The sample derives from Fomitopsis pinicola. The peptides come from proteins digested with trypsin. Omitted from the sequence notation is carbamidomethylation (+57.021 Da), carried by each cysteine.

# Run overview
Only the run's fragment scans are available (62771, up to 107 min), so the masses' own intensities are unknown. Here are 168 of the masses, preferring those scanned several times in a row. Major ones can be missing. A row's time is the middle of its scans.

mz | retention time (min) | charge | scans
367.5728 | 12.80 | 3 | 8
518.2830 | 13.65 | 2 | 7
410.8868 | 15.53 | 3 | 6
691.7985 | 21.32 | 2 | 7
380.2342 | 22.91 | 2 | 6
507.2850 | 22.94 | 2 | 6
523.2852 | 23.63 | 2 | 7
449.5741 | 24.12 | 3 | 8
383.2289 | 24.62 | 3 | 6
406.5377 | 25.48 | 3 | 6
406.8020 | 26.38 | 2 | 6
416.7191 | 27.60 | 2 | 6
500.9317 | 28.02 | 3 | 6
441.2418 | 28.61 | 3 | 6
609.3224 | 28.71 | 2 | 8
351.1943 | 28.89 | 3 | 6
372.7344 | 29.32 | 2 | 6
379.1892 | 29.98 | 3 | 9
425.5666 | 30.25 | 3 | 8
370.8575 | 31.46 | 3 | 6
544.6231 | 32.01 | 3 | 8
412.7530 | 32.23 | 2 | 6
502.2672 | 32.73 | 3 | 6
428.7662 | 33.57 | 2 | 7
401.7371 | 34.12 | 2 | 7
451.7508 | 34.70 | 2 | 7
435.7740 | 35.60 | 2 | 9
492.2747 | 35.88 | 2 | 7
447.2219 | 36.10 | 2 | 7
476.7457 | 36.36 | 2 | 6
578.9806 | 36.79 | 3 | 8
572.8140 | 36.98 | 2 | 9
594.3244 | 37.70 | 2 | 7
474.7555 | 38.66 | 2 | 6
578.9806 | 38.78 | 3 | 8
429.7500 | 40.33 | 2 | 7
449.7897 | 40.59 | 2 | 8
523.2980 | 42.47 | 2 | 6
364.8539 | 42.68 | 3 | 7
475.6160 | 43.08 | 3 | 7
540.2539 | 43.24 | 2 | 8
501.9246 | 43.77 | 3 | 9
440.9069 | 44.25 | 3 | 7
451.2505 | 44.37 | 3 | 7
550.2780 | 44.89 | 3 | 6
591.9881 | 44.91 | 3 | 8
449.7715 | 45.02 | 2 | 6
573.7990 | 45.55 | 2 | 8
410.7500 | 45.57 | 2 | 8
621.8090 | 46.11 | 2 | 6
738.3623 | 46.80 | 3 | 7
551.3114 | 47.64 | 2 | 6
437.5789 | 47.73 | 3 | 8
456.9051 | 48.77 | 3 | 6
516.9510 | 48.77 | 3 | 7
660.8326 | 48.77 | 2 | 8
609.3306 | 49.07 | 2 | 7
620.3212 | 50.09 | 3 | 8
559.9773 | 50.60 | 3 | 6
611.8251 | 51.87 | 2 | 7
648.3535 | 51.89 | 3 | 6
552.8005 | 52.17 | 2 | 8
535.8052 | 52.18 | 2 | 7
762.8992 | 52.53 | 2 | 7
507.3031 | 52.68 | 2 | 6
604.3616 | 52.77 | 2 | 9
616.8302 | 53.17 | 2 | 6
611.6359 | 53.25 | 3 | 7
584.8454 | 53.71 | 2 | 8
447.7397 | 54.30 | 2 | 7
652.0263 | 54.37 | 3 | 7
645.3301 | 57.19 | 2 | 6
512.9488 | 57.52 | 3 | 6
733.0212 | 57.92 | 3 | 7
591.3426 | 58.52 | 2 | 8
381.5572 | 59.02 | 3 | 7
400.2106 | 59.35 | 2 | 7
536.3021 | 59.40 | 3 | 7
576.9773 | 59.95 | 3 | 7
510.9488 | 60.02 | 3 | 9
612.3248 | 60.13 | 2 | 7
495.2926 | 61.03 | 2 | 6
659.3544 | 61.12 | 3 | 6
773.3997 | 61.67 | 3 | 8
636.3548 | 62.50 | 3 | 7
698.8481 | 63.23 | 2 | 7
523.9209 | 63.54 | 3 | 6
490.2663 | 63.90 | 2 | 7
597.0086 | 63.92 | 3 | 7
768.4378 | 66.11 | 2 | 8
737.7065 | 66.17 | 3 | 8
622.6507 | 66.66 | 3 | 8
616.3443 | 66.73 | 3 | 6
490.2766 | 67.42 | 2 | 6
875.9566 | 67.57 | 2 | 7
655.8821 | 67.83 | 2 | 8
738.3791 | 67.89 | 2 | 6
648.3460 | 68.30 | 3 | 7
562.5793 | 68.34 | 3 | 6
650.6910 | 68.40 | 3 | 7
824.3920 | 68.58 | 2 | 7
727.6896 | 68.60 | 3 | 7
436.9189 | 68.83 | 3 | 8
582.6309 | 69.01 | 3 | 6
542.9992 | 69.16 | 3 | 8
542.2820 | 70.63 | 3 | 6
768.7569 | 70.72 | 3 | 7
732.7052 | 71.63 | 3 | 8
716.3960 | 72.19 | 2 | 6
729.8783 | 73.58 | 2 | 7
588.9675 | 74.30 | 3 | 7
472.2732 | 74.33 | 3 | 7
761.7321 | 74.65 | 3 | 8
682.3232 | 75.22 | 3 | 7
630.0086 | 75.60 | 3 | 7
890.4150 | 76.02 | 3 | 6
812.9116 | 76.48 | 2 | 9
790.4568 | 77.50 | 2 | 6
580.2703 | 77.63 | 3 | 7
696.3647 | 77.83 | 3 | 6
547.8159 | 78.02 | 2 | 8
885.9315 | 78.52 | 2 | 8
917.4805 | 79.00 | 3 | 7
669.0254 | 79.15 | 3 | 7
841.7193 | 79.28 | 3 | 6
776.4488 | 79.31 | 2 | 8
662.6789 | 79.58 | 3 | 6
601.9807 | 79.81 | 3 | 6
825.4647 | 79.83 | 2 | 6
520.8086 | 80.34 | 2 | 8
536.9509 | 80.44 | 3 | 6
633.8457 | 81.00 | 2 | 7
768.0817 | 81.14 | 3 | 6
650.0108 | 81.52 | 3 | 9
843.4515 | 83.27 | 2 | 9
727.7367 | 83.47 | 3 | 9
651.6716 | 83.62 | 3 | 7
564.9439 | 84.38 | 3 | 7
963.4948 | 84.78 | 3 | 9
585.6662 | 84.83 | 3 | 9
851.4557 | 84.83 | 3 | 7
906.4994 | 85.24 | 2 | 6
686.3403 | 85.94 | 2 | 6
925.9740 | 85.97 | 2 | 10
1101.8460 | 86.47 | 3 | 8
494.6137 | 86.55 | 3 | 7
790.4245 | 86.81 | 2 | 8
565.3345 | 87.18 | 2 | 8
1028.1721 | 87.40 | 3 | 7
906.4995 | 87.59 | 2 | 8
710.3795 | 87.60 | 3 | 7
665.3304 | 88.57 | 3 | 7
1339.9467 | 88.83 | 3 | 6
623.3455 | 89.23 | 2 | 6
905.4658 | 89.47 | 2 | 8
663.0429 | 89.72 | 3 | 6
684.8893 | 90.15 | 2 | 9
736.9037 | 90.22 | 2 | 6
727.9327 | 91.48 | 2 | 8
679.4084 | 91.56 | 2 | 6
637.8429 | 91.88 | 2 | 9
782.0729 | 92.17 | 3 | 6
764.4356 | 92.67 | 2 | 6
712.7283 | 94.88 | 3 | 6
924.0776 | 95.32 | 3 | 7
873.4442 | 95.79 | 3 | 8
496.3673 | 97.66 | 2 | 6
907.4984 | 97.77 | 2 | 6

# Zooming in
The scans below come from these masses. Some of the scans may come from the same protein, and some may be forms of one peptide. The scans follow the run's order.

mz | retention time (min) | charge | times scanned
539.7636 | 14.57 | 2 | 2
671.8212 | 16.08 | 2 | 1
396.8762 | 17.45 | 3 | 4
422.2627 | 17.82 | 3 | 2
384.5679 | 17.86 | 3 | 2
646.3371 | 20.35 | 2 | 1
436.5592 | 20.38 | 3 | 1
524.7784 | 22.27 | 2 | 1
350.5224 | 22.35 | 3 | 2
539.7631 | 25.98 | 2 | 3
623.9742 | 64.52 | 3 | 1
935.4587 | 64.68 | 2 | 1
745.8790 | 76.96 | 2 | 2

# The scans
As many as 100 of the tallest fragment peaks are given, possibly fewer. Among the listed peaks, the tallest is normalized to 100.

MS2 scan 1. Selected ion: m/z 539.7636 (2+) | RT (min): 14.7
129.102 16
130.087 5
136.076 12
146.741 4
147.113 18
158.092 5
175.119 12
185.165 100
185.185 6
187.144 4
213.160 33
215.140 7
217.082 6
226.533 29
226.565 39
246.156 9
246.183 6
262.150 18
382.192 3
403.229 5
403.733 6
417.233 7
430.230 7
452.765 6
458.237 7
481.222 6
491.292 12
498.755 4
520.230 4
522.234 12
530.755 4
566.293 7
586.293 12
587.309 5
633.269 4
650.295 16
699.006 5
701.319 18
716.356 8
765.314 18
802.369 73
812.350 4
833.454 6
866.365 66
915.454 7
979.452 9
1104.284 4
Fragment ions: y1 (175.119), y2 (246.156), y4 (522.234), y5 (650.295), y6 (765.314), y7 (866.365), y8 (979.452), b2 (213.160), y1-NH3 (158.092), y4-CH4SO (458.237), y5-CH4SO (586.293), y5-NH3 (633.269), y6-CH4SO (701.319), y7-CH4SO (802.369), y8-CH4SO (915.454), y8-H2O^2 (481.222), a2 (185.165), precursor-H2O^2 (530.755), internal LT-CO (187.144), internal LT (215.140), internal TD (217.082)
Sequences that fit: {"VLTDQM[Oxidation]EAR": 0.99}
From: Ribosomal protein L19 (FOMPIDRAFT_1024798, S8F8X1, Fomitopsis schrenkii)

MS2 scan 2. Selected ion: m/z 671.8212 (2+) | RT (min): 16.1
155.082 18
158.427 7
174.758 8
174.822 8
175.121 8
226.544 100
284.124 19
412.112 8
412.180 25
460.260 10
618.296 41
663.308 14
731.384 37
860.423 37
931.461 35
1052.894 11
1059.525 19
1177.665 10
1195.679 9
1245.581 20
Fragment ions: y1 (175.121), y6 (618.296), y7 (731.384), y8 (860.423), y9 (931.461), y10 (1059.525), y12 (1245.581), b2 (155.082), b3 (284.124), b4 (412.180), precursor-NH3^2 (663.308)
Sequences that fit: {"PGEQAEIGNANSR": 0.99}
From: Ribosomal protein L19 (FOMPIDRAFT_1024798, S8F8X1, Fomitopsis schrenkii)

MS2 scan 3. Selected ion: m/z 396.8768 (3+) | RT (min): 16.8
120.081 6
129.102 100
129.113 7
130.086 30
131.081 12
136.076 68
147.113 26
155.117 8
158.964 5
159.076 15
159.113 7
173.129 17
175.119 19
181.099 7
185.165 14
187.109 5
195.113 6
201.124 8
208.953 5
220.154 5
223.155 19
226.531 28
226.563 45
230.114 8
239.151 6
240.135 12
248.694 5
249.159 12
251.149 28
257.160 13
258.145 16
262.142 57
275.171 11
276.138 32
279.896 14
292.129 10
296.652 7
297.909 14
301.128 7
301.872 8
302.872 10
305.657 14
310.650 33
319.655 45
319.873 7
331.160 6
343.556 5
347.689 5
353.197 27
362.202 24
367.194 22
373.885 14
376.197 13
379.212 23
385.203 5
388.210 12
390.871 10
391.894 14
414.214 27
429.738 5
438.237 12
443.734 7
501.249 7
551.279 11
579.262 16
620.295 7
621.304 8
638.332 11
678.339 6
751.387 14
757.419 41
Fragment ions: y1 (147.113), y2 (275.171), y3 (438.237), y6^2 (388.210), b2 (251.149), b3 (414.214), b4 (551.279), b4^2 (276.138), b5^2 (319.655), b6 (751.387), b6^2 (376.197), y1-H2O (129.102), y1-NH3 (130.086), y2-H2O (257.160), y2-NH3 (258.145), b5-H2O (620.295), b5-H2O^2 (310.650), b6-H2O^2 (367.194), a2 (223.155), precursor-H2O^3 (390.871), internal LYHS (501.249), Y immonium (136.076)
Sequences that fit: {"HLYHSLYQK": 0.99}
From: Ribosomal protein L19 (FOMPIDRAFT_1024798, S8F8X1, Fomitopsis schrenkii)

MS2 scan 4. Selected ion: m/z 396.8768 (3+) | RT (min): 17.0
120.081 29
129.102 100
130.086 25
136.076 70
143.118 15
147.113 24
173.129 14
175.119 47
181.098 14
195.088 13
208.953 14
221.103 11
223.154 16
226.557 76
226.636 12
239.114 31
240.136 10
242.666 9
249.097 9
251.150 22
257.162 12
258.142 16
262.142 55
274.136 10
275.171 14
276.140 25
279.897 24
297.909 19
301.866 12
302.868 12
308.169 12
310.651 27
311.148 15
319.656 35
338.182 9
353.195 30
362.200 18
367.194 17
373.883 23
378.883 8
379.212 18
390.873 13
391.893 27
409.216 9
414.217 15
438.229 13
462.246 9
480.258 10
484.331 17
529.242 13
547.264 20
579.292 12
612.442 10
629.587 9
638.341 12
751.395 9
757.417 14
Same precursor as scan 3 and at about the same time. The peaks in common include that scan's b2, b3, b4^2, b5^2, b6, y1, y2 and y3.
Fragment ions: y1 (147.113), y2 (275.171), y3 (438.229), b2 (251.150), b3 (414.217), b4^2 (276.140), b5^2 (319.656), b6 (751.395), y1-H2O (129.102), y1-NH3 (130.086), y2-H2O (257.162), y2-NH3 (258.142), b5-H2O^2 (310.651), b6-H2O^2 (367.194), a2 (223.154), precursor-H2O^3 (390.873), internal HSL (338.182), Y immonium (136.076)
Sequences that fit: {"HLYHSLYQK": 0.99}
From: Ribosomal protein L19 (FOMPIDRAFT_1024798, S8F8X1, Fomitopsis schrenkii)

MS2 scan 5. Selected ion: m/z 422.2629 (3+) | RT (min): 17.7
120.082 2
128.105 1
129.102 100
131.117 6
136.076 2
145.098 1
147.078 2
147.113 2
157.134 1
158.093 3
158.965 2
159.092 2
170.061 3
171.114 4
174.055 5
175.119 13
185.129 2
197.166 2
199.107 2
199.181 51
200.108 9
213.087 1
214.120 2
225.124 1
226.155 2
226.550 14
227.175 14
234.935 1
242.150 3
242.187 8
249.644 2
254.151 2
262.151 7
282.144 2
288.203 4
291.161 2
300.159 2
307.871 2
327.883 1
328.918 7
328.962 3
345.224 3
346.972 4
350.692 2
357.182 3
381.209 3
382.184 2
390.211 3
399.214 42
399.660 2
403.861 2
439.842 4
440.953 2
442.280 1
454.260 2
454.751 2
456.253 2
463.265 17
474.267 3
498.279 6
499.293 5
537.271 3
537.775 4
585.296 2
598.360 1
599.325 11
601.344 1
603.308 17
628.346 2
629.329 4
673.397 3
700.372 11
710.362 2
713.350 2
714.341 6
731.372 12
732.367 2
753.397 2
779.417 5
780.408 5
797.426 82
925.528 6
Fragment ions: y1 (175.119), y2 (262.151), y3 (399.214), y3^2 (200.108), y4 (498.279), y4^2 (249.644), y5 (599.325), y6 (700.372), y6^2 (350.692), y7 (797.426), y8 (925.528), y8^2 (463.265), b2 (227.175), y1-NH3 (158.093), y3-NH3 (382.184), y5-H2O^2 (291.161), y7-H2O (779.417), y7-NH3 (780.408), y7-H2O^2 (390.211), y8-H2O^2 (454.260), y8-NH3^2 (454.751), a2 (199.181), internal PT-CO (171.114), internal PT (199.107), internal KP (226.155), internal IK (242.187)
Sequences that fit: {"IIIKPTTVHSR": 0.99}
From: Ribosomal protein L19 (FOMPIDRAFT_1024798, S8F8X1, Fomitopsis schrenkii)

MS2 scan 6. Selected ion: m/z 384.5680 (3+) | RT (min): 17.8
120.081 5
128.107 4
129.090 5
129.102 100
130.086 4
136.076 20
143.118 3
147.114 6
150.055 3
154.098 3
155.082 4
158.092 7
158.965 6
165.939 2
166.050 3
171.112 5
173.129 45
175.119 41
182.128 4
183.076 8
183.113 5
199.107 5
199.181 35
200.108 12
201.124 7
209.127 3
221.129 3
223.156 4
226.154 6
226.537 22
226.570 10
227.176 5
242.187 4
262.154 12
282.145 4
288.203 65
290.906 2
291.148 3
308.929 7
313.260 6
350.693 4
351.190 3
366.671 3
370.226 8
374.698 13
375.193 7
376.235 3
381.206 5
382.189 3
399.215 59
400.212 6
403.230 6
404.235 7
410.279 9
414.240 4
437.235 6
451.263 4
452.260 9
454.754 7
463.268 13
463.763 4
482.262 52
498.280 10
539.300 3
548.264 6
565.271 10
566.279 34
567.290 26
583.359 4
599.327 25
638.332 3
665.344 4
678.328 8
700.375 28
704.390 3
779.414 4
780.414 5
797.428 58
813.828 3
Relative to scan 5, this peptide measures about 113.08 Da lighter. Recurring here: that scan's y3, y3^2, y4, y5, y6, y6^2, y7 and y8^2.
Fragment ions: y1 (175.119), y2 (262.154), y3 (399.215), y3^2 (200.108), y4 (498.280), y5 (599.327), y6 (700.375), y6^2 (350.693), y7 (797.428), y8^2 (463.268), b2 (227.176), y1-NH3 (158.092), y3-H2O (381.206), y3-NH3 (382.189), y7-H2O (779.414), y7-NH3 (780.414), y8-NH3^2 (454.754), a2 (199.181)
Sequences that fit: {"IIKPTTVHSR": 0.99}
From: Ribosomal protein L19 (FOMPIDRAFT_1024798, S8F8X1, Fomitopsis schrenkii)

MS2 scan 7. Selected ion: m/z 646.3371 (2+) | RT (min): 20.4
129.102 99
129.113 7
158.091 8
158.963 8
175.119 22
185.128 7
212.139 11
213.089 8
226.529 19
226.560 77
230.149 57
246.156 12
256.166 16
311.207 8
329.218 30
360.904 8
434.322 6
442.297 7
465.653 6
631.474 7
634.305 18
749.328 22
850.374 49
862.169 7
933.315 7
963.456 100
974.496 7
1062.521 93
Fragment ions: y1 (175.119), y2 (246.156), y5 (634.305), y6 (749.328), y7 (850.374), y8 (963.456), y9 (1062.521), b2 (230.149), b3 (329.218), b4 (442.297), y1-NH3 (158.091), b2-H2O (212.139), b3-H2O (311.207), R immonium (129.113)
Sequences that fit: {"TKVLTDQMEAR": 0.99}
From: Ribosomal protein L19 (FOMPIDRAFT_1024798, S8F8X1, Fomitopsis schrenkii)

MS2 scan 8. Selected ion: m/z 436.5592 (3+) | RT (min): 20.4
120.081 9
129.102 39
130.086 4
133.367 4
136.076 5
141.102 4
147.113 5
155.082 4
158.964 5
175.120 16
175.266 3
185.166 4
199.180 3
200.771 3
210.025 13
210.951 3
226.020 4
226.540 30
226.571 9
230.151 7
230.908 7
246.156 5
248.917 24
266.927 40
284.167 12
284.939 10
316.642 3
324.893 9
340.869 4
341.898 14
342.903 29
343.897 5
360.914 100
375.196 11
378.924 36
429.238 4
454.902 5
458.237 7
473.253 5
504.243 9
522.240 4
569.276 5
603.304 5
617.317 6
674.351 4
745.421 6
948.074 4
Compared with scan 7, the neutral mass is about 16.00 Da heavier. The peaks in common include that scan's b2, y1 and y2.
Fragment ions: y1 (175.120), y2 (246.156), y3 (375.196), y4 (522.240), b2 (230.151), y5-H2O^2 (316.642), b8-H2O^2 (458.237)
Sequences that fit: {"TKVLTDQM[Oxidation]EAR": 0.90}
From: Ribosomal protein L19 (FOMPIDRAFT_1024798, S8F8X1, Fomitopsis schrenkii)

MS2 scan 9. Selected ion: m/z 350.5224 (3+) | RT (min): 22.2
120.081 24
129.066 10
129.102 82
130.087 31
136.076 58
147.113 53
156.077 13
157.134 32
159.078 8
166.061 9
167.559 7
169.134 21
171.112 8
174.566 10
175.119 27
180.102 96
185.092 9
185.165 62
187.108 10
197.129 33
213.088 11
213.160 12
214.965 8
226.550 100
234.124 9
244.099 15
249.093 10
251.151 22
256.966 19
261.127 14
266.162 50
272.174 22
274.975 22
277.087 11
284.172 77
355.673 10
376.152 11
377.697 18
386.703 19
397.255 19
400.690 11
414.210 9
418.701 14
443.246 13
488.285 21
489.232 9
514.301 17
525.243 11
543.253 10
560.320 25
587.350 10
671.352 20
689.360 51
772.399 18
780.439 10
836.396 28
Fragment ions: y1 (147.113), y2 (284.172), y3 (397.255), y4 (560.320), y5 (689.360), y6 (836.396), y6^2 (418.701), b2 (213.160), b4 (489.232), y1-H2O (129.102), y1-NH3 (130.087), y2-H2O (266.162), y5-H2O (671.352), y6-CH4SO (772.399), y6-CH4SO^2 (386.703), a2 (185.165), internal YIH (414.210), internal EYIH (543.253), Y immonium (136.076)
Sequences that fit: {"VLM[Oxidation]EYIHK via the M+1 peak": 0.99}
From: Ribosomal protein L19 (FOMPIDRAFT_1024798, S8F8X1, Fomitopsis schrenkii)

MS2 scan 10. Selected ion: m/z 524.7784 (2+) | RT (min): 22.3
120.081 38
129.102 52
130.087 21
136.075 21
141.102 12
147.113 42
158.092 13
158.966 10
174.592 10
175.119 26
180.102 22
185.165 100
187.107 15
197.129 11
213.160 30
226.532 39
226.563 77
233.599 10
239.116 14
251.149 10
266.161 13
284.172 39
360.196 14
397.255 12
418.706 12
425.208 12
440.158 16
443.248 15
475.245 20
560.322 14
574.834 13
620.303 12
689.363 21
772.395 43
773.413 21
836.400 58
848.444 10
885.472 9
Fragment ions: y1 (147.113), y2 (284.172), y3 (397.255), y4 (560.322), y5 (689.363), y6 (836.400), y6^2 (418.706), y7^2 (475.245), b2 (213.160), b3 (360.196), y1-H2O (129.102), y1-NH3 (130.087), y2-H2O (266.161), y6-CH4SO (772.395), y7-CH4SO^2 (443.248), a2 (185.165), internal IH (251.149), Y immonium (136.075)
Sequences that fit: {"VLM[Oxidation]EYIHK": 0.99}
From: Ribosomal protein L19 (FOMPIDRAFT_1024798, S8F8X1, Fomitopsis schrenkii)

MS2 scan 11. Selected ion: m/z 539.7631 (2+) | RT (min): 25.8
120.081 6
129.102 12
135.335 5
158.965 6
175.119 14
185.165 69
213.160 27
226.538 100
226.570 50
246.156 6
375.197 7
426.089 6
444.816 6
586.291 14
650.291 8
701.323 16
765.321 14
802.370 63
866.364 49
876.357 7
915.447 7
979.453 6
The same precursor as scan 1, but 11 min later. Recurring here: that scan's b2, y1, y2, y5, y6, y7 and y8.
Fragment ions: y1 (175.119), y2 (246.156), y3 (375.197), y5 (650.291), y6 (765.321), y7 (866.364), y8 (979.453), b2 (213.160), y5-CH4SO (586.291), y6-CH4SO (701.323), y7-CH4SO (802.370), y8-CH4SO (915.447), a2 (185.165)
Sequences that fit: {"VLTDQM[Oxidation]EAR": 0.99}
From: Ribosomal protein L19 (FOMPIDRAFT_1024798, S8F8X1, Fomitopsis schrenkii)

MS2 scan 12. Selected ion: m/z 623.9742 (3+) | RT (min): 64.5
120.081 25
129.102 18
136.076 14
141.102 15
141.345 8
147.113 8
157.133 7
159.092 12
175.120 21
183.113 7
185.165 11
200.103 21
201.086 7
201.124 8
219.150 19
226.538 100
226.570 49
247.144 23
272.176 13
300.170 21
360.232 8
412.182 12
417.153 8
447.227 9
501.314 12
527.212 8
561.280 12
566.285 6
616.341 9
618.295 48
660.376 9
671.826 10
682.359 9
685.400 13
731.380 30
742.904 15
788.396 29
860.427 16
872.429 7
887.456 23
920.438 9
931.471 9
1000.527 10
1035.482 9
Compared with scan 2, the neutral mass is about 527.27 Da heavier. Recurring here: scan 2's y1, y6, y7, y8 and y9. Moved by the same mass: that scan's b2 to 682.359 (b6 here).
Fragment ions: y1 (175.120), y4 (447.227), y5 (561.280), y6 (618.295), y7 (731.380), y8 (860.427), y9 (931.471), y13^2 (671.826), b2 (300.170), b6 (682.359), a2 (272.176), internal PGEQ (412.182), W immonium (159.092)
Sequences that fit: {"IWLDPGEQAEIGNANSR": 0.99}
From: Ribosomal protein L19 (FOMPIDRAFT_1024798, S8F8X1, Fomitopsis schrenkii)
Further peaks fit a co-eluting peptide: FVIVGDDVAVGR/2 at m/z 623.84, with b2 (247.144), b3 (360.232), y5 (501.314), y6 (616.341), y8 (788.396), y9 (887.456)

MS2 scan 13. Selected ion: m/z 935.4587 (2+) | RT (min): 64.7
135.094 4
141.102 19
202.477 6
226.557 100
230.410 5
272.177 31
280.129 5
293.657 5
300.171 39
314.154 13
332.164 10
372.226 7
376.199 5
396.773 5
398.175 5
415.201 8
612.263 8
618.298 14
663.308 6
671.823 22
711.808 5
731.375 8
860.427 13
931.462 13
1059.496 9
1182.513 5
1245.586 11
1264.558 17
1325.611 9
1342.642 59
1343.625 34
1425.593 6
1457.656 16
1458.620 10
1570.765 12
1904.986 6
Same neutral mass as scan 12, in a different charge state and at about the same time. Shared peaks include that scan's b2, y6, y7, y8, y9 and y13^2.
Fragment ions: y3 (376.199), y6 (618.298), y7 (731.375), y8 (860.427), y9 (931.462), y12 (1245.586), y13 (1342.642), y13^2 (671.823), y14 (1457.656), y15 (1570.765), b2 (300.171), y13-NH3 (1325.611), y13-NH3^2 (663.308), a2 (272.177), internal WLD (415.201), internal PGEQAE (612.263)
Sequences that fit: {"IWLDPGEQAEIGNANSR": 0.99}
From: Ribosomal protein L19 (FOMPIDRAFT_1024798, S8F8X1, Fomitopsis schrenkii)

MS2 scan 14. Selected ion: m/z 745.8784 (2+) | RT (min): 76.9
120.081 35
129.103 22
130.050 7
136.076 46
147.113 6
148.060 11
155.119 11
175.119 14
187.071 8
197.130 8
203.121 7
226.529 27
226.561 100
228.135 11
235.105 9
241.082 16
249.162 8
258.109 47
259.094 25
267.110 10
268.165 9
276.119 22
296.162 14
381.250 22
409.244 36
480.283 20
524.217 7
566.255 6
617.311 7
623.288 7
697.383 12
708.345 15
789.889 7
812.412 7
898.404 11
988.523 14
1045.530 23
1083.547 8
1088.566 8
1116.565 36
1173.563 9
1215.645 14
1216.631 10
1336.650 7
Fragment ions: y1 (148.060), y2 (276.119), y8 (898.404), b3 (296.162), b4 (409.244), b5 (480.283), b9 (988.523), b10 (1045.530), b11 (1116.565), b12 (1215.645), y1-H2O (130.050), y2-H2O (258.109), y2-NH3 (259.094), a3 (268.165), a4 (381.250), internal GAV (228.135)
Sequences that fit: {"[Gln->pyro-Glu]-QAIIAIEHEGAVQE": 0.99}
From: Ribosomal protein L19 (FOMPIDRAFT_1024798, S8F8X1, Fomitopsis schrenkii)

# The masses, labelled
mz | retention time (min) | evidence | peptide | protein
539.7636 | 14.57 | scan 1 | VLTDQM[Oxidation]EAR | Ribosomal protein L19 (S8F8X1)
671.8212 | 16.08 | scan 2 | PGEQAEIGNANSR | Ribosomal protein L19 (S8F8X1)
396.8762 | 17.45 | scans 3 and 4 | HLYHSLYQK | Ribosomal protein L19 (S8F8X1)
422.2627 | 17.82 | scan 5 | IIIKPTTVHSR | Ribosomal protein L19 (S8F8X1)
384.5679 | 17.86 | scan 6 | IIKPTTVHSR | Ribosomal protein L19 (S8F8X1)
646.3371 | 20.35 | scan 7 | TKVLTDQMEAR | Ribosomal protein L19 (S8F8X1)
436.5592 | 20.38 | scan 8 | TKVLTDQM[Oxidation]EAR | Ribosomal protein L19 (S8F8X1)
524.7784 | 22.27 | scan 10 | VLM[Oxidation]EYIHK | Ribosomal protein L19 (S8F8X1)
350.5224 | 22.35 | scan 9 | VLM[Oxidation]EYIHK via the M+1 peak | Ribosomal protein L19 (S8F8X1)
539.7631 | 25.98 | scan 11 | VLTDQM[Oxidation]EAR | Ribosomal protein L19 (S8F8X1)
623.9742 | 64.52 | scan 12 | IWLDPGEQAEIGNANSR | Ribosomal protein L19 (S8F8X1)
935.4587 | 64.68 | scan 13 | IWLDPGEQAEIGNANSR | Ribosomal protein L19 (S8F8X1)
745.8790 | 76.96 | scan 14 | [Gln->pyro-Glu]-QAIIAIEHEGAVQE | Ribosomal protein L19 (S8F8X1)

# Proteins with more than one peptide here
- Scans 1, 2, 3, 4, 5, 6, 7, 8, 9, 10, 11, 12, 13 and 14: 9 peptides of Ribosomal protein L19 (FOMPIDRAFT_1024798, S8F8X1, Fomitopsis schrenkii). These scans cover residues 22-38, 50-60, 118-126, 137-144, 152-162 and 182-195 of its 195 residues.